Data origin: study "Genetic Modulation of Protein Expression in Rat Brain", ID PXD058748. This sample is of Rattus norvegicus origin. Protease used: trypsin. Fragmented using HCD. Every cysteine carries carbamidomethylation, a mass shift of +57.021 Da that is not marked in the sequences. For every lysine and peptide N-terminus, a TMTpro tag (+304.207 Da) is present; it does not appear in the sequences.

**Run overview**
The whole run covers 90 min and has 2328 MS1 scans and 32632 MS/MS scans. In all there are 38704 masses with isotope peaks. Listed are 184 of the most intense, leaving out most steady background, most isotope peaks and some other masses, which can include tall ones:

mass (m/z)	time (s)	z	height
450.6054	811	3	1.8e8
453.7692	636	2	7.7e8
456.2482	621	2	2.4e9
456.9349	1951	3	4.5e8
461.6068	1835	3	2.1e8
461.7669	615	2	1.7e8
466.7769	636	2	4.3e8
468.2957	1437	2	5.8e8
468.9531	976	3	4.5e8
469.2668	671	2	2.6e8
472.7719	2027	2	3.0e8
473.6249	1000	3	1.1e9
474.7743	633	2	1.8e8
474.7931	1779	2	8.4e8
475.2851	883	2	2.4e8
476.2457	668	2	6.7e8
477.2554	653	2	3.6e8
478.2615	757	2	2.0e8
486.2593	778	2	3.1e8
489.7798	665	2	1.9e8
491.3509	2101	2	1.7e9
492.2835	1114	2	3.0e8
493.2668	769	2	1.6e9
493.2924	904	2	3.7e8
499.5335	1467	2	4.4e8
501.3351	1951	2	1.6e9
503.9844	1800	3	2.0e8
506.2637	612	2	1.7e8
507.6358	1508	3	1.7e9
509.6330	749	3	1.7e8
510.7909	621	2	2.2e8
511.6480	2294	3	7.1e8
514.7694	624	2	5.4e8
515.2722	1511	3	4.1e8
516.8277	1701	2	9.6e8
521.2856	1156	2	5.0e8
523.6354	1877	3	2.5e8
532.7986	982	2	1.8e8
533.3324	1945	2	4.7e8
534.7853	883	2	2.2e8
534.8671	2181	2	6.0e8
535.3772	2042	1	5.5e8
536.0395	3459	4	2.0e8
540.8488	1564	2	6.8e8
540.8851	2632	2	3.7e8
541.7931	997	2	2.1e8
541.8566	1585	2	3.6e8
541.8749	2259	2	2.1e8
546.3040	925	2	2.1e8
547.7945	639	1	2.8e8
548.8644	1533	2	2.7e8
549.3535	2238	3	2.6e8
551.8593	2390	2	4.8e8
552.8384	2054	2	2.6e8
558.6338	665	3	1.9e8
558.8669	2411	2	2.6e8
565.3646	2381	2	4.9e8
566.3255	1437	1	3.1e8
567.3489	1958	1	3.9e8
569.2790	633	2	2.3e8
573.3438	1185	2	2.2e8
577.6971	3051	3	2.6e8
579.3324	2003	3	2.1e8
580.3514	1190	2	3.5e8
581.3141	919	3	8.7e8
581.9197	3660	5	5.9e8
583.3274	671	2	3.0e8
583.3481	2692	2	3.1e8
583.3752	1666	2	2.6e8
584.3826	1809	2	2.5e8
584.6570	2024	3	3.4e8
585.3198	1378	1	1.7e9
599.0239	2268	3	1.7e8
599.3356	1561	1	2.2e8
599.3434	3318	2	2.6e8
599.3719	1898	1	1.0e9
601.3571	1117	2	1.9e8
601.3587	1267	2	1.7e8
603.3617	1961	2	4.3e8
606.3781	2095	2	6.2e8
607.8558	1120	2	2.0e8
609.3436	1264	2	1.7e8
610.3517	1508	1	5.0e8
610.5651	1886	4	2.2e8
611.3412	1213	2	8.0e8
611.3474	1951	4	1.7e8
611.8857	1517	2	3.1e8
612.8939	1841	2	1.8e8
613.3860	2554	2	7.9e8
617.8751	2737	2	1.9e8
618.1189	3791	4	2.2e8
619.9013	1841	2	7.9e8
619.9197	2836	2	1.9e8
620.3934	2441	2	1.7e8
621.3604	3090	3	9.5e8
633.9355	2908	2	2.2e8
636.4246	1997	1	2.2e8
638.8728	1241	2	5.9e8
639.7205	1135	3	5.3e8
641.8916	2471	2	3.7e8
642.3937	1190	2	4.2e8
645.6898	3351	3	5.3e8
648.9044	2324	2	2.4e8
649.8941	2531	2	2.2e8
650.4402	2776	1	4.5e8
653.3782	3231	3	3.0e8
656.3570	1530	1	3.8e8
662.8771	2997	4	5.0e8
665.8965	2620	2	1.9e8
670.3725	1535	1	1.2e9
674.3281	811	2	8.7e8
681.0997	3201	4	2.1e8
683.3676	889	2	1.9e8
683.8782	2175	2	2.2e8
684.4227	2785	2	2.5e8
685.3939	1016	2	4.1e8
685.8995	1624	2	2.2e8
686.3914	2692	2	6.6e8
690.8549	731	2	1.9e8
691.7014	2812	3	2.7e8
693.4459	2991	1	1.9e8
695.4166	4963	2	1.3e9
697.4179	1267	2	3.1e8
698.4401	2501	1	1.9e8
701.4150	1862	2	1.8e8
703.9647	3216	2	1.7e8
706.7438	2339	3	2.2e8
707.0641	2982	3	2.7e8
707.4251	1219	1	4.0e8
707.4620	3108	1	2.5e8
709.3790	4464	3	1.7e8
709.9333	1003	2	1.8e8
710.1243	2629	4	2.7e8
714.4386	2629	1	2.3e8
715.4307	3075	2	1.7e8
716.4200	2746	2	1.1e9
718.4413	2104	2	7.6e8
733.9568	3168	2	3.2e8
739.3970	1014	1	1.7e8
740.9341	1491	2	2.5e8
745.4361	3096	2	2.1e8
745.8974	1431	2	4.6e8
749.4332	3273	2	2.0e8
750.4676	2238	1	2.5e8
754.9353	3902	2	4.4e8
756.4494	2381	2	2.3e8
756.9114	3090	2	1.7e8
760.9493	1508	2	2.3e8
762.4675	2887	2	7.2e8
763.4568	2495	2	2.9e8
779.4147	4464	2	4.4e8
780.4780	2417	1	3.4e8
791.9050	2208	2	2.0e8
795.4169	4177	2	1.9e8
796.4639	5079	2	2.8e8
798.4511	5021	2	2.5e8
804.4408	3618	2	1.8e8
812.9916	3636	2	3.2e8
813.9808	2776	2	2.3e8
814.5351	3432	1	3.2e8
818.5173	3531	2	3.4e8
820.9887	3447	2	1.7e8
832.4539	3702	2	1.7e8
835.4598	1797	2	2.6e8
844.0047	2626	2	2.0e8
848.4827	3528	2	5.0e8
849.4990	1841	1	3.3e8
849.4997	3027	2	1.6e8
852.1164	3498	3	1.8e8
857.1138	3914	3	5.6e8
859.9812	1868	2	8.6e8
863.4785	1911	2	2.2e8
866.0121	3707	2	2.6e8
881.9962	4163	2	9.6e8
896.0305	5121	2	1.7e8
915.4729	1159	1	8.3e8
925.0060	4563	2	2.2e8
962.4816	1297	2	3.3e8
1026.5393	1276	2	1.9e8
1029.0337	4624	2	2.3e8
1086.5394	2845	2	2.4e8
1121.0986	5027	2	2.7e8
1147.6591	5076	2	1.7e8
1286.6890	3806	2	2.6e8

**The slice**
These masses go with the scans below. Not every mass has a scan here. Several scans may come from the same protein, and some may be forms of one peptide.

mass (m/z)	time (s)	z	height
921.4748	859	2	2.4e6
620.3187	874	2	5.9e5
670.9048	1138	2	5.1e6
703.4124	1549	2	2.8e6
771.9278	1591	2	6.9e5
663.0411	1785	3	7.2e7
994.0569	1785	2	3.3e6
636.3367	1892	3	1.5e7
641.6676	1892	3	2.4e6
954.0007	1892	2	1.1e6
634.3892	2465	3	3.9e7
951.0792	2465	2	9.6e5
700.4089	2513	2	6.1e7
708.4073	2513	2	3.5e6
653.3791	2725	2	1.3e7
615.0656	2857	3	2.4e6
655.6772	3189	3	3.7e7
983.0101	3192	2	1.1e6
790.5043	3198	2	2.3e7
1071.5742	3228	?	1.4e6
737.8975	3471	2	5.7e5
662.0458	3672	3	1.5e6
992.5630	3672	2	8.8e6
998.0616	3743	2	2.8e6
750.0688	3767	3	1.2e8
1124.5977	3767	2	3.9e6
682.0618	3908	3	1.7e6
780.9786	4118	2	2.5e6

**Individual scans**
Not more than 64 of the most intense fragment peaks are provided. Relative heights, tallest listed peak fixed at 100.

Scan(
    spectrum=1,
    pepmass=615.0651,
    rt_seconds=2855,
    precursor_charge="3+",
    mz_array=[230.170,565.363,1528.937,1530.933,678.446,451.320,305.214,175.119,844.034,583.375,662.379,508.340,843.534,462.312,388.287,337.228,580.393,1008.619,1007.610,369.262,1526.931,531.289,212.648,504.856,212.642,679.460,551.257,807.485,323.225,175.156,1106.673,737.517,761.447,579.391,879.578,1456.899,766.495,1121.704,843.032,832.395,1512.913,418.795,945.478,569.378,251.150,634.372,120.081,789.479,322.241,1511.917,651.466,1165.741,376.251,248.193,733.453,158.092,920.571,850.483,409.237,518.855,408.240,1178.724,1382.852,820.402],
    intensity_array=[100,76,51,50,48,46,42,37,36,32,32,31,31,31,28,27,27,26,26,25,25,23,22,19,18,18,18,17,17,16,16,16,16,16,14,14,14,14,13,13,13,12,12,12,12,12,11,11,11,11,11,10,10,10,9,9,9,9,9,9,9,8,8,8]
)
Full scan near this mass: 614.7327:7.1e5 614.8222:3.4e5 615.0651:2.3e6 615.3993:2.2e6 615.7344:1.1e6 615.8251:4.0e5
Ion assignments:
| m/z | ion |
|---|---|
| 451.32 | y1 +K |
| 508.34 | y2 +G |
| 565.36 | y3 +G |
| 678.45 | y4 +L |
| 807.49 | y5 +E |
| 920.57 | y6 +L |
| 1007.61 | y7 +S |
| 1106.67 | y8 +V |
| 737.52 | b1 +K |
| 369.26 | b1++ |
| 418.80 | b2++ +V |
| 462.31 | b3++ +S |
| 518.86 | b4++ +L |
| 1165.74 | b5 +E |
| 583.38 | b5++ |
| 789.48 | y5-H2O |
| 305.21 | intact tag |
| 1008.62 | y7 isotope |
Sequence: KVSLELGGK
Confidence: very strong, 99%
Protein: Cytosolic 10-formyltetrahydrofolate dehydrogenase (Aldh1l1, P28037)

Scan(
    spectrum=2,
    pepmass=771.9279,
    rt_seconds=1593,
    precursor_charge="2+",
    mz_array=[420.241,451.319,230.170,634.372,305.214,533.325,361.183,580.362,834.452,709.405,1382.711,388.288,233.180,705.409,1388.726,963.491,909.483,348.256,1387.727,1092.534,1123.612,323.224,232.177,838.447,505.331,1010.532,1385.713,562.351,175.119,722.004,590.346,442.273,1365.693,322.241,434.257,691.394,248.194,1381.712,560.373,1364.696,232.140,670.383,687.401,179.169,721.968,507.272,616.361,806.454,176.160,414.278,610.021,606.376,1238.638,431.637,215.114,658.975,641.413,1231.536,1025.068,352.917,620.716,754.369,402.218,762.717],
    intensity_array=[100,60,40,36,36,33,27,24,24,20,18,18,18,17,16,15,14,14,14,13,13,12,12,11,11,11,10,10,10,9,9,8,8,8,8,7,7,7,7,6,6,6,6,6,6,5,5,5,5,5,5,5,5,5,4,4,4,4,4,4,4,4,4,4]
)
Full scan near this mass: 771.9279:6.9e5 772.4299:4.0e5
Ion assignments:
| m/z | ion |
|---|---|
| 451.32 | y1 +K |
| 580.36 | y2 +E |
| 709.41 | y3 +E |
| 838.45 | y4 +E |
| 909.48 | y5 +A |
| 1010.53 | y6 +T |
| 1123.61 | y7 +I |
| 420.24 | b1 +D |
| 533.33 | b2 +I |
| 634.37 | b3 +T |
| 705.41 | b4 +A |
| 834.45 | b5 +E |
| 963.49 | b6 +E |
| 1092.53 | b7 +E |
| 562.35 | y2-H2O |
| 691.39 | y3-H2O |
| 616.36 | b3-H2O |
| 687.40 | b4-H2O |
| 505.33 | a2 |
| 606.38 | a3 |
| 806.45 | a5 |
| 305.21 | intact tag |
Sequence: DITAEEEK
Confidence: very strong, 99%
Protein: Pantothenate kinase 2 (Pank2, F1LT70)

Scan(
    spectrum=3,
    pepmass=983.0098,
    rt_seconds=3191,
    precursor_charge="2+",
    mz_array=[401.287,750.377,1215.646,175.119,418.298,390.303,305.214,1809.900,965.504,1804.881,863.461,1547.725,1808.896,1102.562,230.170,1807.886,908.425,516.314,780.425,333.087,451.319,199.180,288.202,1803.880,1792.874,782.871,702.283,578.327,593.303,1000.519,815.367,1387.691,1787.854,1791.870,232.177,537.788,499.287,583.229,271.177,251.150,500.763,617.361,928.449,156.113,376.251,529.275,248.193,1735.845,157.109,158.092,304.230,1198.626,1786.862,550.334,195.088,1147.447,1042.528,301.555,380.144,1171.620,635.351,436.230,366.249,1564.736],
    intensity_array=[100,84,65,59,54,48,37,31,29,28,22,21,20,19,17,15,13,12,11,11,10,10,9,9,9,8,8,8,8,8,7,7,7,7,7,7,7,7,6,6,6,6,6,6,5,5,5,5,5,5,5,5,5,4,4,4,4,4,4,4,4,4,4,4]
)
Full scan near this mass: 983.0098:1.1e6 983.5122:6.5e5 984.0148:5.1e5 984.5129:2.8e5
Ion assignments:
| m/z | ion |
|---|---|
| 175.12 | y1 +R |
| 288.20 | y2 +L |
| 401.29 | y3 +L |
| 516.31 | y4 +D |
| 617.36 | y5 +T |
| 780.43 | y6 +Y |
| 965.50 | y8 +GQ |
| 1102.56 | y9 +H |
| 1215.65 | y10 +I |
| 1387.69 | y12 +GD |
| 1547.73 | y13 +C |
| 418.30 | b1 +I |
| 578.33 | b2 +C |
| 635.35 | b3 +G |
| 750.38 | b4 +D |
| 863.46 | b5 +I |
| 1000.52 | b6 +H |
| 529.28 | b7++ +G |
| 593.30 | b8++ +Q |
| 1564.74 | b11 +YTD |
| 782.87 | b11++ |
| 157.11 | y1-H2O |
| 158.09 | y1-NH3 |
| 271.18 | y2-NH3 |
| 499.29 | y4-NH3 |
| 1198.63 | y10-NH3 |
| 390.30 | a1 |
| 550.33 | a2 |
| 195.09 | int. HG |
| 251.15 | int. IH |
| 333.09 | int. CGD |
| 380.14 | int. YTD |
| 436.23 | int. IHGQ |
| 305.21 | intact tag |
Sequence: ICGDIHGQYTDLLR
Confidence: very strong, 99%
Protein: Serine/threonine-protein phosphatase PP1-beta catalytic subunit (Ppp1cb, P62142)

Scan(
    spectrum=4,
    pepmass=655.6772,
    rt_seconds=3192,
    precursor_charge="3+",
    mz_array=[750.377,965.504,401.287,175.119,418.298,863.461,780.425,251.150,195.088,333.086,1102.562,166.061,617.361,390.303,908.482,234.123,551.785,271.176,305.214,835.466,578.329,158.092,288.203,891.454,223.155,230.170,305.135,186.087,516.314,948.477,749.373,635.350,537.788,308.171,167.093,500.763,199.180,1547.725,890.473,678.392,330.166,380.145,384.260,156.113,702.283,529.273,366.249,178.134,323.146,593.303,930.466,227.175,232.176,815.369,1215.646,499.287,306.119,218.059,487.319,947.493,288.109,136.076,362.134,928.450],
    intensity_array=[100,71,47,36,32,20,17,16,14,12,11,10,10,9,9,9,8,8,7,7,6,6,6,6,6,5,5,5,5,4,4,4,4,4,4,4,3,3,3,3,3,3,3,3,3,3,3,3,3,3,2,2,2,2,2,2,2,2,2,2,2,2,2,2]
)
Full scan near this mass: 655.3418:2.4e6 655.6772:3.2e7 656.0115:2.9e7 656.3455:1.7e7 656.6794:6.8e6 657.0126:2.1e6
The same neutral mass as scan 3, at another charge and at about the same time. Shared peaks include scan 3's y3, y4, y5, y6, y8, y9, y10 and y13.
Ion assignments:
| m/z | ion |
|---|---|
| 175.12 | y1 +R |
| 288.20 | y2 +L |
| 401.29 | y3 +L |
| 516.31 | y4 +D |
| 617.36 | y5 +T |
| 780.43 | y6 +Y |
| 908.48 | y7 +Q |
| 965.50 | y8 +G |
| 1102.56 | y9 +H |
| 551.79 | y9++ |
| 1215.65 | y10 +I |
| 1547.73 | y13 +CGD |
| 418.30 | b1 +I |
| 578.33 | b2 +C |
| 635.35 | b3 +G |
| 750.38 | b4 +D |
| 863.46 | b5 +I |
| 500.76 | b6++ +H |
| 529.27 | b7++ +G |
| 593.30 | b8++ +Q |
| 158.09 | y1-NH3 |
| 271.18 | y2-NH3 |
| 384.26 | y3-NH3 |
| 499.29 | y4-NH3 |
| 890.47 | y7-H2O |
| 891.45 | y7-NH3 |
| 947.49 | y8-H2O |
| 948.48 | y8-NH3 |
| 390.30 | a1 |
| 835.47 | a5 |
| 167.09 | int. HG-CO |
| 186.09 | int. GQ |
| 195.09 | int. HG |
| 199.18 | int. LL-CO |
| 218.06 | int. CG |
| 223.16 | int. IH-CO |
| 227.18 | int. LL |
| 251.15 | int. IH |
| 308.17 | int. IHG |
| 323.15 | int. HGQ |
| 330.17 | int. TDL |
| 333.09 | int. CGD |
| 362.13 | int. YTD-H2O |
| 380.15 | int. YTD |
| 136.08 | imm Y |
| 305.21 | intact tag |
Sequence: ICGDIHGQYTDLLR
Confidence: very strong, 99%
Protein: Serine/threonine-protein phosphatase PP1-beta catalytic subunit (Ppp1cb, P62142)

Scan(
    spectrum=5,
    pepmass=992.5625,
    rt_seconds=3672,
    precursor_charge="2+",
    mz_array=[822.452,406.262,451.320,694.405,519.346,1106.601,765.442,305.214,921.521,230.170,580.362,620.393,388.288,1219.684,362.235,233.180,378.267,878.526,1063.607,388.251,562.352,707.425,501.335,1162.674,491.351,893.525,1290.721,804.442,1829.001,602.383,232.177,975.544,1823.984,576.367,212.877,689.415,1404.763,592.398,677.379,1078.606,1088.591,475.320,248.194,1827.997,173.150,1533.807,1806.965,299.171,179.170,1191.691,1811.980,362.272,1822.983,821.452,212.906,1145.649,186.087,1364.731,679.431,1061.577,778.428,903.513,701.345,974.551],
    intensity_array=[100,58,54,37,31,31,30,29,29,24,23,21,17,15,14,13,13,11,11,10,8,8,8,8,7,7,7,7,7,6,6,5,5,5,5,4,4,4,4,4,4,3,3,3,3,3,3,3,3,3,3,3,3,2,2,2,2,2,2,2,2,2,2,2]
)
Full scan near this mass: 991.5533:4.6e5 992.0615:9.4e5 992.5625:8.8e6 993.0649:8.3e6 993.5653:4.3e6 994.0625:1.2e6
Ion assignments:
| m/z | ion |
|---|---|
| 451.32 | y1 +K |
| 580.36 | y2 +E |
| 694.41 | y3 +N |
| 765.44 | y4 +A |
| 878.53 | y5 +L |
| 1063.61 | y7 +AN |
| 1162.67 | y8 +V |
| 1364.73 | y10 +SD |
| 406.26 | b1 +T |
| 519.35 | b2 +L |
| 620.39 | b3 +T |
| 707.43 | b4 +S |
| 822.45 | b5 +D |
| 921.52 | b6 +V |
| 1106.60 | b8 +AN |
| 1219.68 | b9 +L |
| 1290.72 | b10 +A |
| 1404.76 | b11 +N |
| 1533.81 | b12 +E |
| 562.35 | y2-H2O |
| 677.38 | y3-NH3 |
| 975.54 | y6-NH3 |
| 1145.65 | y8-NH3 |
| 501.34 | b2-H2O |
| 602.38 | b3-H2O |
| 689.42 | b4-H2O |
| 804.44 | b5-H2O |
| 903.51 | b6-H2O |
| 974.55 | b7-H2O |
| 1088.59 | b8-H2O |
| 378.27 | a1 |
| 491.35 | a2 |
| 592.40 | a3 |
| 679.43 | a4 |
| 893.53 | a6 |
| 1078.61 | a8 |
| 1191.69 | a9 |
| 186.09 | int. AN |
| 299.17 | int. ANL |
| 305.21 | intact tag |
Sequence: TLTSDVANLANEK
Confidence: very strong, 99%
Protein: Rho-associated protein kinase 2 (Rock2, Q62868)

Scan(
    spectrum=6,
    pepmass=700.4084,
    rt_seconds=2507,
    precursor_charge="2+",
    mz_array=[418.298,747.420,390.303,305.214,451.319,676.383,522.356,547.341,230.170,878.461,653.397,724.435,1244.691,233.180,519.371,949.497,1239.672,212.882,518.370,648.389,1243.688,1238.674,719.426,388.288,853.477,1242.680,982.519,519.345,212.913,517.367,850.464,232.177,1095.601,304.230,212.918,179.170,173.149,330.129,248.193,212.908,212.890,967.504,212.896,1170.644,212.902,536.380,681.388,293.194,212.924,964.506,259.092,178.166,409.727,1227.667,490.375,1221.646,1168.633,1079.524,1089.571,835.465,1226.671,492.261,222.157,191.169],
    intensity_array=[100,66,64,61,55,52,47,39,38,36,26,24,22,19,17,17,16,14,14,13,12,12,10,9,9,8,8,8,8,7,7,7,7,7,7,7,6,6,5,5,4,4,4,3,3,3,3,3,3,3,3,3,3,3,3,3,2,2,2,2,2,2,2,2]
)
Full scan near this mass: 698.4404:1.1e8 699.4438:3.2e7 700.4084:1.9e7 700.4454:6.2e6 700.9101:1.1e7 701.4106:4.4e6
Ion assignments:
| m/z | ion |
|---|---|
| 451.32 | y1 +K |
| 522.36 | y2 +A |
| 653.40 | y3 +M |
| 724.44 | y4 +A |
| 853.48 | y5 +E |
| 982.52 | y6 +E |
| 418.30 | b1 +L |
| 547.34 | b2 +E |
| 676.38 | b3 +E |
| 747.42 | b4 +A |
| 878.46 | b5 +M |
| 949.50 | b6 +A |
| 835.47 | y5-H2O |
| 964.51 | y6-H2O |
| 390.30 | a1 |
| 519.35 | a2 |
| 648.39 | a3 |
| 719.43 | a4 |
| 850.46 | a5 |
| 259.09 | int. EE |
| 330.13 | int. EEA |
| 305.21 | intact tag |
Sequence: LEEAMAK
Confidence: very strong, 99%
Protein: Glutathione S-transferase omega (Gsto1, A6JHR8)

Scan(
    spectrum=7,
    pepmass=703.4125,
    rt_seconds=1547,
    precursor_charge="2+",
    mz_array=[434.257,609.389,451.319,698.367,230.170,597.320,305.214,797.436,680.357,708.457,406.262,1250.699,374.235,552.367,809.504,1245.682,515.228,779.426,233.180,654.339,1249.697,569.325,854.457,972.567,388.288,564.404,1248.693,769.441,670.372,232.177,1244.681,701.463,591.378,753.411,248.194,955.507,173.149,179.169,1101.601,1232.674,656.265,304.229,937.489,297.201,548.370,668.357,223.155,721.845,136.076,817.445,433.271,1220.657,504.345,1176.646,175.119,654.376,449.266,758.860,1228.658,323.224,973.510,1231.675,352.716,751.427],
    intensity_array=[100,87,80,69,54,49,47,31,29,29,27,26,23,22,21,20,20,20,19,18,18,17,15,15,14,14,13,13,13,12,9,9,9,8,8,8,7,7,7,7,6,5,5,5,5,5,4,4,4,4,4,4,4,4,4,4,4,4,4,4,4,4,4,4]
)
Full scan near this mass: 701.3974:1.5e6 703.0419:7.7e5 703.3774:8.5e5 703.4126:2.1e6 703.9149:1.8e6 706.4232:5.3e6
Ion assignments:
| m/z | ion |
|---|---|
| 451.32 | y1 +K |
| 552.37 | y2 +T |
| 609.39 | y3 +G |
| 708.46 | y4 +V |
| 809.50 | y5 +T |
| 972.57 | y6 +Y |
| 434.26 | b1 +E |
| 597.32 | b2 +Y |
| 698.37 | b3 +T |
| 797.44 | b4 +V |
| 854.46 | b5 +G |
| 955.51 | b6 +T |
| 591.38 | y3-H2O |
| 680.36 | b3-H2O |
| 779.43 | b4-H2O |
| 937.49 | b6-H2O |
| 406.26 | a1 |
| 569.33 | a2 |
| 670.37 | a3 |
| 769.44 | a4 |
| 136.08 | imm Y |
| 305.21 | intact tag |
Sequence: EYTVGTK
Confidence: very strong, 99%
Protein: CUB and Sushi multiple domains 2 (Csmd2, A0ABK0LJ80)

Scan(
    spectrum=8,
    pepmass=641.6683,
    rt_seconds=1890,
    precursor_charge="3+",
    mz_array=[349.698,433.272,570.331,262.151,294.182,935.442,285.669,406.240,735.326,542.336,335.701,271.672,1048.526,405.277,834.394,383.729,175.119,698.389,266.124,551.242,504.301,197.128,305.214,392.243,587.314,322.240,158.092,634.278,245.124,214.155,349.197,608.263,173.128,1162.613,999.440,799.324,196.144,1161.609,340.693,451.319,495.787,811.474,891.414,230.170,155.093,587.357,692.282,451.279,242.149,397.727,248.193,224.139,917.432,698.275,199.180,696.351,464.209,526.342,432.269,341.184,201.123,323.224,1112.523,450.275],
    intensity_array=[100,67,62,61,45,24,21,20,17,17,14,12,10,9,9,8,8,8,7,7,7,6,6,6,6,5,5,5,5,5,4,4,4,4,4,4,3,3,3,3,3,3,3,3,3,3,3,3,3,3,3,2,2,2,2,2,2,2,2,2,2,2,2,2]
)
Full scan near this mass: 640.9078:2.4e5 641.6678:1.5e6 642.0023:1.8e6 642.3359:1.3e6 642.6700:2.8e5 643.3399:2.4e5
Ion assignments:
| m/z | ion |
|---|---|
| 175.12 | y1 +R |
| 262.15 | y2 +S |
| 464.21 | y4 +SD |
| 551.24 | y5 +S |
| 698.28 | y6 +M(ox) |
| 799.32 | y7 +T |
| 999.44 | y9 +TV |
| 1112.52 | y10 +I |
| 433.27 | b1 +Q |
| 570.33 | b2 +H |
| 285.67 | b2++ |
| 698.39 | b3 +Q |
| 349.70 | b3++ |
| 811.47 | b4 +L |
| 406.24 | b4++ |
| 158.09 | y1-NH3 |
| 245.12 | y2-NH3 |
| 634.28 | y6-CH4SO |
| 735.33 | y7-CH4SO |
| 834.39 | y8-CH4SO |
| 935.44 | y9-CH4SO |
| 1048.53 | y10-CH4SO |
| 1161.61 | y11-CH4SO |
| 340.69 | b3-H2O++ |
| 341.18 | b3-NH3++ |
| 397.73 | b4-NH3++ |
| 504.30 | b6-H2O++ |
| 405.28 | a1 |
| 542.34 | a2 |
| 173.13 | int. TV-CO |
| 201.12 | int. TV |
| 214.16 | int. QL-CO |
| 242.15 | int. QL |
| 266.12 | int. HQ |
| 305.21 | intact tag |
| 1162.61 | y11-CH4SO isotope |
Sequence: QHQLITVTM(ox)SSDSR
Confidence: very strong, 99%
Protein: Dihydrolipoamide acetyltransferase component of pyruvate dehydrogenase complex (Pdhx, A0ABK0LDD1)

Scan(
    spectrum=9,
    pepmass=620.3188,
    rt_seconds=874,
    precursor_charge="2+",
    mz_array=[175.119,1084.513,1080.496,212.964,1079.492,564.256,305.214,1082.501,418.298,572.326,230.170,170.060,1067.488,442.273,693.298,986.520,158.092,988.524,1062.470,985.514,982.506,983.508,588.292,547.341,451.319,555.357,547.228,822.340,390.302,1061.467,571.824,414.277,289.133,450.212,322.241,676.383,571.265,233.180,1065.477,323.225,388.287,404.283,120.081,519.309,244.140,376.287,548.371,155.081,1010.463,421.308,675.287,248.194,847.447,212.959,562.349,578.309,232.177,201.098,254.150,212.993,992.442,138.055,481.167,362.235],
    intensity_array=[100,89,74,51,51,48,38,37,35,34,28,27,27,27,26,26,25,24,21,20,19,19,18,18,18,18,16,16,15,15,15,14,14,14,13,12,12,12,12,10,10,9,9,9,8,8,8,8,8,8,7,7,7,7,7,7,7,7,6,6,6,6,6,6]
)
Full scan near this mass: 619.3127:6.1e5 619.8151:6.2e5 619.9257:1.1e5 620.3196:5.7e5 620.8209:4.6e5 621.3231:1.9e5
Ion assignments:
| m/z | ion |
|---|---|
| 175.12 | y1 +R |
| 450.21 | y4 +GSM |
| 564.26 | y5 +N |
| 693.30 | y6 +E |
| 822.34 | y7 +E |
| 418.30 | b1 +I |
| 547.34 | b2 +E |
| 676.38 | b3 +E |
| 847.45 | b5 +NG |
| 158.09 | y1-NH3 |
| 289.13 | y2-NH3 |
| 547.23 | y5-NH3 |
| 675.29 | y6-H2O |
| 390.30 | a1 |
| 305.21 | intact tag |
Sequence: IEENGSMR
Confidence: very strong, 99%
Protein: Major urinary protein (P02761)

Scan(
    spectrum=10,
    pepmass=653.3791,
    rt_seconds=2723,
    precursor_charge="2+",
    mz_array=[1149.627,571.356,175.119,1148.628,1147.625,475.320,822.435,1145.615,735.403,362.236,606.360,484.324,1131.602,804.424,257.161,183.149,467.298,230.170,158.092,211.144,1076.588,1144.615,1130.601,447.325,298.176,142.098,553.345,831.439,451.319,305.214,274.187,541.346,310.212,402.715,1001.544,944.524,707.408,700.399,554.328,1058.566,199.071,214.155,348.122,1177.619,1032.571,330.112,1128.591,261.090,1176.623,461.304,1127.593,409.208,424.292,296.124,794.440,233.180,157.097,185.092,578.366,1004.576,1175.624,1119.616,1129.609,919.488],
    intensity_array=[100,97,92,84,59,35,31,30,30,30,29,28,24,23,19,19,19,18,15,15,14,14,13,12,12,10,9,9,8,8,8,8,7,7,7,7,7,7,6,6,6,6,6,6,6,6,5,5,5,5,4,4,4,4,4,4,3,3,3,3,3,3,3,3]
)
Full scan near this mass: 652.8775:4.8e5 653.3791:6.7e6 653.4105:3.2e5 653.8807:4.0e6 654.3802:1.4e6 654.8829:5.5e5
Ion assignments:
| m/z | ion |
|---|---|
| 175.12 | y1 +R |
| 274.19 | y2 +V |
| 484.32 | y4 +PI |
| 571.36 | y5 +S |
| 700.40 | y6 +E |
| 831.44 | y7 +M |
| 944.52 | y8 +I |
| 362.24 | b1 +G |
| 475.32 | b2 +I |
| 606.36 | b3 +M |
| 735.40 | b4 +E |
| 822.44 | b5 +S |
| 919.49 | b6 +P |
| 1032.57 | b7 +I |
| 158.09 | y1-NH3 |
| 257.16 | y2-NH3 |
| 467.30 | y4-NH3 |
| 553.35 | y5-H2O |
| 554.33 | y5-NH3 |
| 804.42 | b5-H2O |
| 447.33 | a2 |
| 578.37 | a3 |
| 707.41 | a4 |
| 794.44 | a5 |
| 1004.58 | a7 |
| 157.10 | int. SP-CO |
| 183.15 | int. PI-CO |
| 185.09 | int. SP |
| 211.14 | int. PI |
| 261.09 | int. ME |
| 298.18 | int. SPI |
| 310.21 | int. PIV |
| 330.11 | int. MES-H2O |
| 348.12 | int. MES |
| 305.21 | intact tag |
Sequence: GIMESPIVR
Confidence: very strong, 99%
Protein: MAGUK p55 subfamily member 2 (Mpp2, D3ZAA9)

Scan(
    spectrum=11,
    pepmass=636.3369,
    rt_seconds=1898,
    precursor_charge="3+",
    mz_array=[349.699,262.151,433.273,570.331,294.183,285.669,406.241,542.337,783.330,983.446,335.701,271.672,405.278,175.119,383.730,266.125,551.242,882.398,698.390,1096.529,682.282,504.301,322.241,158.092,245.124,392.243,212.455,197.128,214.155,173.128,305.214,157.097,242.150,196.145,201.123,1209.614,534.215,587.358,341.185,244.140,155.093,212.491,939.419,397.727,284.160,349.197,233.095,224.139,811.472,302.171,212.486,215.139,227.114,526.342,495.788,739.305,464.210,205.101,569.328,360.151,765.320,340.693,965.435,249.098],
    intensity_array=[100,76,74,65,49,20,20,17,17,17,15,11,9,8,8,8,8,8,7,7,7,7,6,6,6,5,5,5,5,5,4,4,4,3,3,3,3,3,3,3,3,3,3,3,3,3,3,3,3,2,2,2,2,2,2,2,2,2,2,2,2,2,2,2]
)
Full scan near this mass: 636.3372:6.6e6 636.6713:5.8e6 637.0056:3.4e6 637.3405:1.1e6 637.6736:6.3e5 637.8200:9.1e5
Compared with scan 8, this peptide measures about 15.99 Da lighter. The peaks in common include that scan's b3, b3++, b4, b4++, y1, y2, y4 and y5. Shifted by that mass: that scan's y6 to 682.28, y7 to 783.33, y9 to 983.45, y10 to 1096.53.
Ion assignments:
| m/z | ion |
|---|---|
| 175.12 | y1 +R |
| 262.15 | y2 +S |
| 464.21 | y4 +SD |
| 551.24 | y5 +S |
| 682.28 | y6 +M |
| 783.33 | y7 +T |
| 882.40 | y8 +V |
| 983.45 | y9 +T |
| 1096.53 | y10 +I |
| 1209.61 | y11 +L |
| 433.27 | b1 +Q |
| 570.33 | b2 +H |
| 285.67 | b2++ |
| 698.39 | b3 +Q |
| 349.70 | b3++ |
| 811.47 | b4 +L |
| 406.24 | b4++ |
| 158.09 | y1-NH3 |
| 244.14 | y2-H2O |
| 245.12 | y2-NH3 |
| 360.15 | y3-NH3 |
| 534.22 | y5-NH3 |
| 765.32 | y7-H2O |
| 965.44 | y9-H2O |
| 340.69 | b3-H2O++ |
| 341.19 | b3-NH3++ |
| 397.73 | b4-NH3++ |
| 504.30 | b6-H2O++ |
| 405.28 | a1 |
| 542.34 | a2 |
| 173.13 | int. TV-CO |
| 197.13 | int. IT-H2O |
| 201.12 | int. TV |
| 205.10 | int. TM-CO |
| 214.16 | int. QL-CO |
| 215.14 | int. IT |
| 233.10 | int. TM |
| 242.15 | int. QL |
| 266.13 | int. HQ |
| 284.16 | int. TVT-H2O |
| 302.17 | int. TVT |
| 305.21 | intact tag |
Sequence: QHQLITVTMSSDSR
Confidence: very strong, 99%
Protein: Dihydrolipoamide acetyltransferase component of pyruvate dehydrogenase complex (Pdhx, A0ABK0LDD1)

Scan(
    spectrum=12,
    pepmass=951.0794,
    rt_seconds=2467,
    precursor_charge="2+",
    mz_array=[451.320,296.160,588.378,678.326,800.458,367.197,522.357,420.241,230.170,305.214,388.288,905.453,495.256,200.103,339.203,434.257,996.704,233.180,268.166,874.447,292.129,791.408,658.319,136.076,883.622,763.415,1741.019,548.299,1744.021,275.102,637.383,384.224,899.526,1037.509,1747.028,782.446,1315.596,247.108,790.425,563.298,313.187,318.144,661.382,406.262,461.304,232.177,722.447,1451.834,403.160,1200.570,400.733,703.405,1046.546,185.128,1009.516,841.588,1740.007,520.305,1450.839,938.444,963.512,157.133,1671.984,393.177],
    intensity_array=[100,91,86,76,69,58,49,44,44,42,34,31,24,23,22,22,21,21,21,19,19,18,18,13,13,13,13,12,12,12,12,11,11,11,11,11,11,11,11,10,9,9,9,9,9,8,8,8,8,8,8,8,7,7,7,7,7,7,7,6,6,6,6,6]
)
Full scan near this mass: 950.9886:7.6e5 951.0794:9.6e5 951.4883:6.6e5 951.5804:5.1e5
Ion assignments:
| m/z | ion |
|---|---|
| 451.32 | y1 +K |
| 883.62 | y2 +K |
| 996.70 | y3 +L |
| 420.24 | b1 +D |
| 548.30 | b2 +Q |
| 661.38 | b3 +L |
| 790.43 | b4 +E |
| 905.45 | b5 +D |
| 1450.84 | b7 +LK |
| 520.31 | a2 |
| 305.21 | intact tag |
| 1451.83 | b7 isotope |
Sequence: DQLEDLKK
Confidence: very strong, 99%
Protein: Rho-associated protein kinase 2 (Rock2, Q62868)

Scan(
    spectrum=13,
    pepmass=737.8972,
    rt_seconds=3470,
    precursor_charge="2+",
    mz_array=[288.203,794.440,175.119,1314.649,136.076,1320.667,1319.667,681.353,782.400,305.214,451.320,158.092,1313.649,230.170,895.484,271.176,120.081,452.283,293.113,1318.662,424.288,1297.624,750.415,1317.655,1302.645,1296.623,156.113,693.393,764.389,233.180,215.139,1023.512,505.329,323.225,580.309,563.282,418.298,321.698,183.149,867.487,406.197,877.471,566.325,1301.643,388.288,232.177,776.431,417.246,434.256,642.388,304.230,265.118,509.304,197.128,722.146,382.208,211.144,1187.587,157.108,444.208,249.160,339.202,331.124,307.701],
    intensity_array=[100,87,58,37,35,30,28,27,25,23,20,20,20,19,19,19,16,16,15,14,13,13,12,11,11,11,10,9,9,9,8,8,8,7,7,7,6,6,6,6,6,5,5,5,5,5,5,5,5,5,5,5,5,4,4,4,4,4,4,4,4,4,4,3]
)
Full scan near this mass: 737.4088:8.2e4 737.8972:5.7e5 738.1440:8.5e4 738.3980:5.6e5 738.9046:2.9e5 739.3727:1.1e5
Ion assignments:
| m/z | ion |
|---|---|
| 175.12 | y1 +R |
| 288.20 | y2 +L |
| 417.25 | y3 +E |
| 580.31 | y4 +Y |
| 693.39 | y5 +L |
| 794.44 | y6 +T |
| 1023.51 | y9 +GGD |
| 452.28 | b1 +F |
| 509.30 | b2 +G |
| 566.33 | b3 +G |
| 681.35 | b4 +D |
| 782.40 | b5 +T |
| 895.48 | b6 +L |
| 1187.59 | b8 +YE |
| 157.11 | y1-H2O |
| 158.09 | y1-NH3 |
| 271.18 | y2-NH3 |
| 563.28 | y4-NH3 |
| 776.43 | y6-H2O |
| 764.39 | b5-H2O |
| 877.47 | b6-H2O |
| 424.29 | a1 |
| 867.49 | a6 |
| 197.13 | int. TL-H2O |
| 215.14 | int. TL |
| 265.12 | int. YE-CO |
| 293.11 | int. YE |
| 331.12 | int. GGDT |
| 406.20 | int. LYE |
| 120.08 | imm F |
| 136.08 | imm Y |
| 305.21 | intact tag |
Sequence: FGGDTLYELR
Confidence: very strong, 99%
Protein: Arginine-hydroxylase NDUFAF5, mitochondrial (Ndufaf5, B2GV71)

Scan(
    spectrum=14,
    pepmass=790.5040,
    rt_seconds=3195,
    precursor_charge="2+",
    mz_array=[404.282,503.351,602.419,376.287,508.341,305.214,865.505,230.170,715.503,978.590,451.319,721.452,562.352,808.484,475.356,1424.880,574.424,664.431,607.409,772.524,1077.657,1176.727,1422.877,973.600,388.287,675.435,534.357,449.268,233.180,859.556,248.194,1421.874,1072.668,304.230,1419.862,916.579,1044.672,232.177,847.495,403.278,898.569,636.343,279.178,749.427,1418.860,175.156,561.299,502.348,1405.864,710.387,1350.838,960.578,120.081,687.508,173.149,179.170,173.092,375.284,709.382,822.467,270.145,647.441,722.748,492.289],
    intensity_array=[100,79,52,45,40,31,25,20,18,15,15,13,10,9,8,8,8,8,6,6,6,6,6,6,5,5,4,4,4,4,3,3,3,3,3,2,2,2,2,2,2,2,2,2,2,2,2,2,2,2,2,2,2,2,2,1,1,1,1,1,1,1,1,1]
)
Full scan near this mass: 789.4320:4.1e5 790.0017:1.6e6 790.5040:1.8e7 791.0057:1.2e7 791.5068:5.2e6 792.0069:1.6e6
Ion assignments:
| m/z | ion |
|---|---|
| 451.32 | y1 +K |
| 508.34 | y2 +G |
| 607.41 | y3 +V |
| 664.43 | y4 +G |
| 721.45 | y5 +G |
| 808.48 | y6 +S |
| 865.51 | y7 +G |
| 978.59 | y8 +L |
| 1077.66 | y9 +V |
| 1176.73 | y10 +V |
| 404.28 | b1 +V |
| 503.35 | b2 +V |
| 602.42 | b3 +V |
| 715.50 | b4 +L |
| 772.52 | b5 +G |
| 859.56 | b6 +S |
| 916.58 | b7 +G |
| 973.60 | b8 +G |
| 1072.67 | b9 +V |
| 847.50 | y7-H2O |
| 960.58 | y8-H2O |
| 898.57 | b7-H2O |
| 376.29 | a1 |
| 475.36 | a2 |
| 574.42 | a3 |
| 687.51 | a4 |
| 1044.67 | a9 |
| 305.21 | intact tag |
Sequence: VVVLGSGGVGK
Confidence: very strong, 99%
Protein: Ras-related protein Rap-2 (Rap2c, A6JMT3)

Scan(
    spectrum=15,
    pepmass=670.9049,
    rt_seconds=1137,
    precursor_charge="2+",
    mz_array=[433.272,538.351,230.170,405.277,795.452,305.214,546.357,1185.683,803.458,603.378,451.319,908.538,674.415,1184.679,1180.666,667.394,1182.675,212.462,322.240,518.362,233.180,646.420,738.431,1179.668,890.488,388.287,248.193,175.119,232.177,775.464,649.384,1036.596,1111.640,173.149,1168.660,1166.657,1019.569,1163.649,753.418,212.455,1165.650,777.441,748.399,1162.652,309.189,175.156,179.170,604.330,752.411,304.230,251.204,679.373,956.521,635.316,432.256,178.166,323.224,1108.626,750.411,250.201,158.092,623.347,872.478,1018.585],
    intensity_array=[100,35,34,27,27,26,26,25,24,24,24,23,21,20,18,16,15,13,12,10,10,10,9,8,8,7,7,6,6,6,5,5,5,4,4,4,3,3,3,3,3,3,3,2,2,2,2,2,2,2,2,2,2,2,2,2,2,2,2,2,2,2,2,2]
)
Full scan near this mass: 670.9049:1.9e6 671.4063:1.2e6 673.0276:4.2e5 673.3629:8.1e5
Ion assignments:
| m/z | ion |
|---|---|
| 451.32 | y1 +K |
| 538.35 | y2 +S |
| 667.39 | y3 +E |
| 738.43 | y4 +A |
| 795.45 | y5 +G |
| 908.54 | y6 +L |
| 433.27 | b1 +Q |
| 546.36 | b2 +L |
| 603.38 | b3 +G |
| 674.42 | b4 +A |
| 803.46 | b5 +E |
| 890.49 | b6 +S |
| 649.38 | y3-H2O |
| 777.44 | y5-H2O |
| 872.48 | b6-H2O |
| 405.28 | a1 |
| 518.36 | a2 |
| 646.42 | a4 |
| 775.46 | a5 |
| 305.21 | intact tag |
Sequence: QLGAESK
Confidence: very strong, 99%
Protein: GPRIN family member 3 (Gprin3, A0ABK0LZG4)

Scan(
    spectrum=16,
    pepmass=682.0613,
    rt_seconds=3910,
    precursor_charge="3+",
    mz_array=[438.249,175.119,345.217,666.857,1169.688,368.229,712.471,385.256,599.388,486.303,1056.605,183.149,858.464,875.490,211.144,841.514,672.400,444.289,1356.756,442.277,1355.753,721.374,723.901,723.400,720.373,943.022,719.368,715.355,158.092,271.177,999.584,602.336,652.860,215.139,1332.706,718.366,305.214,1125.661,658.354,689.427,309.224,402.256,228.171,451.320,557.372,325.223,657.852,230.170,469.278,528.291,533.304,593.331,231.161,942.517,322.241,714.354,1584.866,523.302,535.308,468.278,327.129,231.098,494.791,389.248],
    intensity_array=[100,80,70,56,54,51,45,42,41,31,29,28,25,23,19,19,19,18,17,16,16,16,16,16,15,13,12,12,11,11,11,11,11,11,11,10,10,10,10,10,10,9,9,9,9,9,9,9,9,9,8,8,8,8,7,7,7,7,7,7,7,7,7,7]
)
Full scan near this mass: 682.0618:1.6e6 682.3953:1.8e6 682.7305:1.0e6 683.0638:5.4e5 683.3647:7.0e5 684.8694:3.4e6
Ion assignments:
| m/z | ion |
|---|---|
| 175.12 | y1 +R |
| 385.26 | y3 +PL |
| 486.30 | y4 +T |
| 599.39 | y5 +L |
| 712.47 | y6 +I |
| 841.51 | y7 +E |
| 999.58 | y9 +GT |
| 1056.61 | y10 +G |
| 1169.69 | y11 +L |
| 1355.75 | y13 +AD |
| 231.16 | b1++ +R |
| 689.43 | b3 +LD |
| 345.22 | b3++ |
| 875.49 | b5 +AD |
| 438.25 | b5++ |
| 494.79 | b6++ +L |
| 523.30 | b7++ +G |
| 602.34 | b9++ +GT |
| 1332.71 | b10 +E |
| 666.86 | b10++ |
| 723.40 | b11++ +I |
| 158.09 | y1-NH3 |
| 271.18 | y2-NH3 |
| 368.23 | y3-NH3 |
| 469.28 | y4-NH3 |
| 557.37 | b2-NH3 |
| 672.40 | b3-NH3 |
| 858.46 | b5-NH3 |
| 593.33 | b9-H2O++ |
| 657.85 | b10-H2O++ |
| 183.15 | int. PL-CO |
| 211.14 | int. PL |
| 215.14 | int. LT |
| 231.10 | int. TE |
| 305.21 | intact tag |
| 658.35 | b10-H2O++ isotope |
| 723.90 | b11++ isotope |
| 1356.76 | y13 isotope |
Sequence: RLDADLGGTEILTPLR
Confidence: very strong, 99%
Protein: von Willebrand factor A domain-containing protein 5A (Vwa5a, Q75WE7)

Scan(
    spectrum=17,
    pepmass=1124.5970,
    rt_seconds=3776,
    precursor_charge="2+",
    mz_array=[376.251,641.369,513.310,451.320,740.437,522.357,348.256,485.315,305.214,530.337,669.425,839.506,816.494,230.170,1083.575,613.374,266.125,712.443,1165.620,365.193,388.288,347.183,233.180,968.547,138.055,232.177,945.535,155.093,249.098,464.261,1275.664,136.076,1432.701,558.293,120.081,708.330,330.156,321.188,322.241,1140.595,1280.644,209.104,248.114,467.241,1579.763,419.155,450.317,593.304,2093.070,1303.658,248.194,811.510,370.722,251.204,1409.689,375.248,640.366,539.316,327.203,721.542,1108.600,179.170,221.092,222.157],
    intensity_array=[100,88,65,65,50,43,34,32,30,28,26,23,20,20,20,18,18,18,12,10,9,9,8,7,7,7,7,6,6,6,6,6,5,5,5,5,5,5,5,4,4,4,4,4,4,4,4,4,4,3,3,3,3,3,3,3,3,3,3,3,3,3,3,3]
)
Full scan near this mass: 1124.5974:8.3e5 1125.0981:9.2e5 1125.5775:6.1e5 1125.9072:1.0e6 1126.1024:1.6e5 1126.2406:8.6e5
Ion assignments:
| m/z | ion |
|---|---|
| 451.32 | y1 +K |
| 522.36 | y2 +A |
| 669.43 | y3 +F |
| 816.49 | y4 +F |
| 945.54 | y5 +E |
| 1108.60 | y6 +Y |
| 1165.62 | y7 +G |
| 1280.64 | y8 +D |
| 1409.69 | y9 +E |
| 376.25 | b1 +A |
| 513.31 | b2 +H |
| 641.37 | b3 +Q |
| 740.44 | b4 +V |
| 839.51 | b5 +V |
| 968.55 | b6 +E |
| 1083.58 | b7 +D |
| 1140.60 | b8 +G |
| 1303.66 | b9 +Y |
| 1432.70 | b10 +E |
| 1579.76 | b11 +F |
| 348.26 | a1 |
| 485.32 | a2 |
| 613.37 | a3 |
| 712.44 | a4 |
| 811.51 | a5 |
| 1275.66 | a9 |
| 221.09 | int. GY |
| 266.13 | int. HQ |
| 327.20 | int. QVV |
| 365.19 | int. HQV |
| 464.26 | int. HQVV |
| 120.08 | imm F |
| 136.08 | imm Y |
| 305.21 | intact tag |
Sequence: AHQVVEDGYEFFAK
Confidence: very strong, 99%
Protein: Serine/threonine-protein phosphatase PP1-beta catalytic subunit (Ppp1cb, P62142) (or a close relative)

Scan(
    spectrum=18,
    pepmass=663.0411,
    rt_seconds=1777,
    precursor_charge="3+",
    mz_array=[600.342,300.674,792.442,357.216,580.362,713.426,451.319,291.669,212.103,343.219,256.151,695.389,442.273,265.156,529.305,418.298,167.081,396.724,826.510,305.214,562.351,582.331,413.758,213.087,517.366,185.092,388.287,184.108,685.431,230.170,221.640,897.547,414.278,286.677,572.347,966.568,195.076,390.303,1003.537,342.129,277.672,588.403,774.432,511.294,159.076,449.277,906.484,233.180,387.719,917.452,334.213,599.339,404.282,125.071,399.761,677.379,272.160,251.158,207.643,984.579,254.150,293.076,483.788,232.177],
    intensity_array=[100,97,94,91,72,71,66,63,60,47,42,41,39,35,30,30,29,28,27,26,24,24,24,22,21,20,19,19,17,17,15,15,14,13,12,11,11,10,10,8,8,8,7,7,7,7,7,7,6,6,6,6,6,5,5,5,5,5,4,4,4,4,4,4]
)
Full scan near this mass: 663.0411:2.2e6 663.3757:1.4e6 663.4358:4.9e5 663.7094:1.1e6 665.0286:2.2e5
Ion assignments:
| m/z | ion |
|---|---|
| 451.32 | y1 +K |
| 580.36 | y2 +E |
| 695.39 | y3 +D |
| 792.44 | y4 +P |
| 396.72 | y4++ |
| 906.48 | y5 +N |
| 1003.54 | y6 +P |
| 442.27 | b1 +H |
| 221.64 | b1++ |
| 529.31 | b2 +S |
| 265.16 | b2++ |
| 600.34 | b3 +A |
| 300.67 | b3++ |
| 713.43 | b4 +I |
| 357.22 | b4++ |
| 826.51 | b5 +L |
| 413.76 | b5++ |
| 897.55 | b6 +A |
| 449.28 | b6++ |
| 984.58 | b7 +S |
| 562.35 | y2-H2O |
| 677.38 | y3-H2O |
| 774.43 | y4-H2O |
| 387.72 | y4-H2O++ |
| 511.29 | b2-H2O |
| 256.15 | b2-H2O++ |
| 582.33 | b3-H2O |
| 291.67 | b3-H2O++ |
| 966.57 | b7-H2O |
| 483.79 | b7-H2O++ |
| 414.28 | a1 |
| 572.35 | a3 |
| 685.43 | a4 |
| 159.08 | int. SA |
| 167.08 | int. SP-H2O |
| 184.11 | int. PN-CO |
| 185.09 | int. SP |
| 212.10 | int. PN |
| 213.09 | int. PD |
| 254.15 | int. SAI-H2O |
| 272.16 | int. SAI |
| 342.13 | int. PDE |
| 305.21 | intact tag |
Sequence: HSAILASPNPDEK
Confidence: very strong, 99%
Protein: Syntaxin-1A (Stx1a, P32851)

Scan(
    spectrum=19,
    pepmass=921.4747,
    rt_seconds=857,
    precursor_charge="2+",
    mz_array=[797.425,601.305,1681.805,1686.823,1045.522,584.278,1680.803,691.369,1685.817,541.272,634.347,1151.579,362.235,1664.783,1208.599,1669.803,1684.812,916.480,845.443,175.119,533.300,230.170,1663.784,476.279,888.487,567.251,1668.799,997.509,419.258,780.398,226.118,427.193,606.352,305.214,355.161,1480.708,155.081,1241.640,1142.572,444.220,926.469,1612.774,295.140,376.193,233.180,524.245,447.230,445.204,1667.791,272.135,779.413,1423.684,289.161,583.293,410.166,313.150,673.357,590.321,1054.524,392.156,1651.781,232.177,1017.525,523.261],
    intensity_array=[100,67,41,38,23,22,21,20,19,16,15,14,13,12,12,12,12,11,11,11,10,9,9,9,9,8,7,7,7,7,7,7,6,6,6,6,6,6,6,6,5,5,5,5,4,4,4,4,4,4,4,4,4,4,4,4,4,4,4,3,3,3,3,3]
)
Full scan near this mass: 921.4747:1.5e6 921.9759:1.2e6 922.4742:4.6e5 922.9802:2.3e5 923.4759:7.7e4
Ion assignments:
| m/z | ion |
|---|---|
| 175.12 | y1 +R |
| 289.16 | y2 +N |
| 376.19 | y3 +S |
| 447.23 | y4 +A |
| 601.31 | y6 +PG |
| 797.43 | y8 +PV |
| 926.47 | y9 +E |
| 997.51 | y10 +A |
| 1054.52 | y11 +G |
| 1151.58 | y12 +P |
| 1208.60 | y13 +G |
| 1423.68 | y16 +GGT |
| 1480.71 | y17 +G |
| 362.24 | b1 +G |
| 419.26 | b2 +G |
| 476.28 | b3 +G |
| 533.30 | b4 +G |
| 634.35 | b5 +T |
| 691.37 | b6 +G |
| 845.44 | b8 +PG |
| 916.48 | b9 +A |
| 1045.52 | b10 +E |
| 1142.57 | b11 +P |
| 1241.64 | b12 +V |
| 272.14 | y2-NH3 |
| 583.29 | y6-H2O |
| 584.28 | y6-NH3 |
| 779.41 | y8-H2O |
| 780.40 | y8-NH3 |
| 673.36 | b6-H2O |
| 606.35 | a5 |
| 888.49 | a9 |
| 1017.53 | a10 |
| 155.08 | int. GP |
| 226.12 | int. PGA |
| 313.15 | int. GTGP |
| 355.16 | int. PGAE |
| 427.19 | int. PGASN |
| 305.21 | intact tag |
Sequence: GGGGTGPGAEPVPGASNR
Confidence: very strong, 99%
Protein: Protein unc-119 homolog A (Unc119, Q62885)

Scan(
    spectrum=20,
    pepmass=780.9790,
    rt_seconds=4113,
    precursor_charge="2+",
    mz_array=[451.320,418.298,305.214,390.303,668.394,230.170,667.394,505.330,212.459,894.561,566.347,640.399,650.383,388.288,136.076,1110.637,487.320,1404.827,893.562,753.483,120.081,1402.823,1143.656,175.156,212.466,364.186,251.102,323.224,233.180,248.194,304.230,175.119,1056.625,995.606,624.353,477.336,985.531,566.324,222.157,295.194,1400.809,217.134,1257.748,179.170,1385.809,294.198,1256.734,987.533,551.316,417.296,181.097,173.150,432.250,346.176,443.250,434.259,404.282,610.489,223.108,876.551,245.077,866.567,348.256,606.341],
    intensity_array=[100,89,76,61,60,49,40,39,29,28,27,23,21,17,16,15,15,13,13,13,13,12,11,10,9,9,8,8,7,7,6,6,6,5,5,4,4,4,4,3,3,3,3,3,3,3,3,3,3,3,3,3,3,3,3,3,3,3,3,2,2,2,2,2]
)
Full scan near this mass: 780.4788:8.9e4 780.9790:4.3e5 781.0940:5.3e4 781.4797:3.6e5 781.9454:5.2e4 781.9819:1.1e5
Ion assignments:
| m/z | ion |
|---|---|
| 451.32 | y1 +K |
| 566.35 | y2 +D |
| 667.39 | y3 +T |
| 893.56 | y5 +LL |
| 1056.63 | y6 +Y |
| 1143.66 | y7 +S |
| 418.30 | b1 +I |
| 505.33 | b2 +S |
| 668.39 | b3 +Y |
| 894.56 | b5 +LL |
| 995.61 | b6 +T |
| 1110.64 | b7 +D |
| 487.32 | b2-H2O |
| 650.38 | b3-H2O |
| 876.55 | b5-H2O |
| 390.30 | a1 |
| 477.34 | a2 |
| 640.40 | a3 |
| 866.57 | a5 |
| 223.11 | int. SY-CO |
| 251.10 | int. SY |
| 346.18 | int. SYL-H2O |
| 364.19 | int. SYL |
| 443.25 | int. LLTD |
| 136.08 | imm Y |
| 305.21 | intact tag |
Sequence: ISYLLTDK
Confidence: very strong, 98%
Protein: Phospholipid-transporting ATPase (Atp9a, A0A8I6GI47)

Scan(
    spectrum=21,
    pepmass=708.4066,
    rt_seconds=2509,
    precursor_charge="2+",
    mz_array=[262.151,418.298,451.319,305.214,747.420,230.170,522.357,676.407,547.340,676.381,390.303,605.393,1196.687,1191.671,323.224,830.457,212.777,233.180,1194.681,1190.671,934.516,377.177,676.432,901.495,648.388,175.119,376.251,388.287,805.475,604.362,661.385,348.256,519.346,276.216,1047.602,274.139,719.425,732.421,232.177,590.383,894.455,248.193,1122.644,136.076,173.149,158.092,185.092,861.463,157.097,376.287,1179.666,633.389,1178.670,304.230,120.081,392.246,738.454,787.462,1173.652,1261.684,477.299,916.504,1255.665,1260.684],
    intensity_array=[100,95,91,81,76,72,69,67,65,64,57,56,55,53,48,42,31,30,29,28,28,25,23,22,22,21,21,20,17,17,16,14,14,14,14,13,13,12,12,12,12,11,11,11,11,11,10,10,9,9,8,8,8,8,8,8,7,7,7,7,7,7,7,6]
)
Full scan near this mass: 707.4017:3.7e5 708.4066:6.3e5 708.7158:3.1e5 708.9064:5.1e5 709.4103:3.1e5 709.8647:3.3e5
Relative to scan 6, the neutral mass is about 16.00 Da heavier. The peaks in common include scan 6's b1, b2, b3, b4, y1 and y2. Moved by the same mass: that scan's b5 to 894.46.
Ion assignments:
| m/z | ion |
|---|---|
| 451.32 | y1 +K |
| 522.36 | y2 +A |
| 418.30 | b1 +L |
| 547.34 | b2 +E |
| 676.38 | b3 +E |
| 747.42 | b4 +A |
| 894.46 | b5 +M(ox) |
| 605.39 | y3-CH4SO |
| 676.43 | y4-CH4SO |
| 805.48 | y5-CH4SO |
| 934.52 | y6-CH4SO |
| 830.46 | b5-CH4SO |
| 901.50 | b6-CH4SO |
| 390.30 | a1 |
| 519.35 | a2 |
| 648.39 | a3 |
| 719.43 | a4 |
| 676.41 | prec-CH4SO++ |
| 305.21 | intact tag |
Sequence: LEEAM(ox)AK
Confidence: very strong, 99%
Protein: Glutathione S-transferase omega (Gsto1, A6JHR8)

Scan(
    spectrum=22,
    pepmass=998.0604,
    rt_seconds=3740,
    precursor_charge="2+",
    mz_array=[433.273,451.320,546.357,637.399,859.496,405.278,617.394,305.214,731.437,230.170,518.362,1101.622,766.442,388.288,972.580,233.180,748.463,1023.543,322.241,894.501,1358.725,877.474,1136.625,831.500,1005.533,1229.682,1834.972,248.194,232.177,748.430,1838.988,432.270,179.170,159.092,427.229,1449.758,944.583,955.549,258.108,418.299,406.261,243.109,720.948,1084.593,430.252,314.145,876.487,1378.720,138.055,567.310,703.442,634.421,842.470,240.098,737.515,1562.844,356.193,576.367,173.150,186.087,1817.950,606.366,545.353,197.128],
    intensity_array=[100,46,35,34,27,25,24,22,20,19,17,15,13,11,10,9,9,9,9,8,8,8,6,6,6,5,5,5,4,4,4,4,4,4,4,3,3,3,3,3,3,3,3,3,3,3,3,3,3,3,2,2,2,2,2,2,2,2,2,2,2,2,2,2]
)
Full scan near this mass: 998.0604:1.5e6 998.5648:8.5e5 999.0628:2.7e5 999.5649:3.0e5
Ion assignments:
| m/z | ion |
|---|---|
| 451.32 | y1 +K |
| 637.40 | y2 +W |
| 766.44 | y3 +E |
| 894.50 | y4 +Q |
| 1023.54 | y5 +E |
| 1136.63 | y6 +L |
| 1378.72 | y8 +NQ |
| 1449.76 | y9 +A |
| 1562.84 | y10 +I |
| 433.27 | b1 +Q |
| 546.36 | b2 +I |
| 617.39 | b3 +A |
| 731.44 | b4 +N |
| 859.50 | b5 +Q |
| 972.58 | b6 +L |
| 1101.62 | b7 +E |
| 1229.68 | b8 +Q |
| 1358.73 | b9 +E |
| 748.43 | y3-H2O |
| 876.49 | y4-H2O |
| 877.47 | y4-NH3 |
| 1005.53 | y5-H2O |
| 842.47 | b5-NH3 |
| 955.55 | b6-NH3 |
| 1084.59 | b7-NH3 |
| 405.28 | a1 |
| 518.36 | a2 |
| 703.44 | a4 |
| 831.50 | a5 |
| 944.58 | a6 |
| 186.09 | int. AN |
| 240.10 | int. EQ-H2O |
| 243.11 | int. NQ |
| 258.11 | int. EQ |
| 314.15 | int. ANQ |
| 356.19 | int. NQL |
| 427.23 | int. IANQ |
| 159.09 | imm W |
| 305.21 | intact tag |
Sequence: QIANQLEQEWK
Confidence: very strong, 99%
Protein: Triple functional domain protein (Trio, F1M0Z1)

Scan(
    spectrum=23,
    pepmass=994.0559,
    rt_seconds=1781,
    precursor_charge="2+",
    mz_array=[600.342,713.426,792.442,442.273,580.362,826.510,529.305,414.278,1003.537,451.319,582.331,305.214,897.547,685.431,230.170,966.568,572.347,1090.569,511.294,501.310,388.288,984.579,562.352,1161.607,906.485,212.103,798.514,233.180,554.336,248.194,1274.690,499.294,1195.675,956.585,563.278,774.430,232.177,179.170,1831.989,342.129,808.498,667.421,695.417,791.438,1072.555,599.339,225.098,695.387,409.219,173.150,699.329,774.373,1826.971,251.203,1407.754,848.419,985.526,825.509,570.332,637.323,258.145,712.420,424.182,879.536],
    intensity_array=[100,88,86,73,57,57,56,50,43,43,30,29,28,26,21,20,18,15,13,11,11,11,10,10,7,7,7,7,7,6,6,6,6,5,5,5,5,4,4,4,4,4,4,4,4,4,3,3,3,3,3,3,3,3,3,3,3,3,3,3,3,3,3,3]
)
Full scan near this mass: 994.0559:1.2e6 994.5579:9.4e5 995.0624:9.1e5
The same neutral mass as scan 18, in a different charge state and at about the same time. Recurring here: scan 18's b6, b7, y1, y2, y3, y4, y5 and y6.
Ion assignments:
| m/z | ion |
|---|---|
| 451.32 | y1 +K |
| 580.36 | y2 +E |
| 695.39 | y3 +D |
| 792.44 | y4 +P |
| 906.49 | y5 +N |
| 1003.54 | y6 +P |
| 1090.57 | y7 +S |
| 1161.61 | y8 +A |
| 1274.69 | y9 +L |
| 442.27 | b1 +H |
| 529.31 | b2 +S |
| 600.34 | b3 +A |
| 713.43 | b4 +I |
| 826.51 | b5 +L |
| 897.55 | b6 +A |
| 984.58 | b7 +S |
| 1195.68 | b9 +PN |
| 1407.75 | b11 +PD |
| 562.35 | y2-H2O |
| 774.43 | y4-H2O |
| 1072.56 | y7-H2O |
| 511.29 | b2-H2O |
| 582.33 | b3-H2O |
| 695.42 | b4-H2O |
| 808.50 | b5-H2O |
| 879.54 | b6-H2O |
| 966.57 | b7-H2O |
| 414.28 | a1 |
| 501.31 | a2 |
| 572.35 | a3 |
| 685.43 | a4 |
| 798.51 | a5 |
| 956.59 | a7 |
| 212.10 | int. PN |
| 342.13 | int. PDE |
| 424.18 | int. PNPD |
| 305.21 | intact tag |
Sequence: HSAILASPNPDEK
Confidence: very strong, 99%
Protein: Syntaxin-1A (Stx1a, P32851)

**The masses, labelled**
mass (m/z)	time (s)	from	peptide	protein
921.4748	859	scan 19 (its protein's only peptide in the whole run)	GGGGTGPGAEPVPGASNR	Unc119 (rests on one peptide)
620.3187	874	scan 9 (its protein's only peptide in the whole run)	IEENGSMR	Major urinary protein (P02761) (rests on one peptide)
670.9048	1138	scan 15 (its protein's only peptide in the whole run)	QLGAESK	Gprin3 (rests on one peptide)
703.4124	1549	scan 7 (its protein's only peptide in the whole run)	EYTVGTK	Csmd2 (rests on one peptide)
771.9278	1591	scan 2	DITAEEEK	Pank2
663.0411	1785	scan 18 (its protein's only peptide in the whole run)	HSAILASPNPDEK	Stx1a (rests on one peptide)
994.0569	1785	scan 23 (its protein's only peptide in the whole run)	HSAILASPNPDEK	Stx1a (rests on one peptide)
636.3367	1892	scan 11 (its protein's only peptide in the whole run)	QHQLITVTMSSDSR	Pdhx (rests on one peptide)
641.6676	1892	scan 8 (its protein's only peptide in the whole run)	QHQLITVTM(ox)SSDSR	Pdhx (rests on one peptide)
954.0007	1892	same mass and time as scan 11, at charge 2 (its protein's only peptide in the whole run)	QHQLITVTMSSDSR	Pdhx (rests on one peptide)
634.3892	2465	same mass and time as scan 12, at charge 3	DQLEDLKK	Rock2
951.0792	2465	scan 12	DQLEDLKK	Rock2
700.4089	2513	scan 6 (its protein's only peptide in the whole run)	LEEAMAK	Gsto1 (rests on one peptide)
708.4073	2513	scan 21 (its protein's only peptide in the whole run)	LEEAM(ox)AK	Gsto1 (rests on one peptide)
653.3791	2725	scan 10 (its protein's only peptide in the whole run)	GIMESPIVR	Mpp2 (rests on one peptide)
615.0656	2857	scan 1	KVSLELGGK	Aldh1l1
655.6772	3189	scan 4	ICGDIHGQYTDLLR	Ppp1cb
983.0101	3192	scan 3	ICGDIHGQYTDLLR	Ppp1cb
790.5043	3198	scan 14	VVVLGSGGVGK	Rap2c
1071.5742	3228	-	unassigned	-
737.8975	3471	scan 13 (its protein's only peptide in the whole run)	FGGDTLYELR	Ndufaf5 (rests on one peptide)
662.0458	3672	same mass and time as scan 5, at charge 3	TLTSDVANLANEK	Rock2
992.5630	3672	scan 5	TLTSDVANLANEK	Rock2
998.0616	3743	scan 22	QIANQLEQEWK	Trio
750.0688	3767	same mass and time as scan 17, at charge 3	AHQVVEDGYEFFAK	Ppp1cb (or a close relative)
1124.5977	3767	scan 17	AHQVVEDGYEFFAK	Ppp1cb (or a close relative)
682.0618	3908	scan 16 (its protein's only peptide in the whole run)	RLDADLGGTEILTPLR	Vwa5a (rests on one peptide)
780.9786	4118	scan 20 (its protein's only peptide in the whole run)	ISYLLTDK	Atp9a (rests on one peptide)

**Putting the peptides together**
- Scans 3, 4 and 17: 2 peptides of Serine/threonine-protein phosphatase PP1-beta catalytic subunit (Ppp1cb, P62142). These scans cover residues 60-73 and 246-259 of its 327 residues. 1 of the peptides could also come from a close relative.
- Scans 5 and 12: 2 peptides of Rho-associated protein kinase 2 (Rock2, Q62868). These scans cover residues 538-545 and 977-989 of its 1388 residues.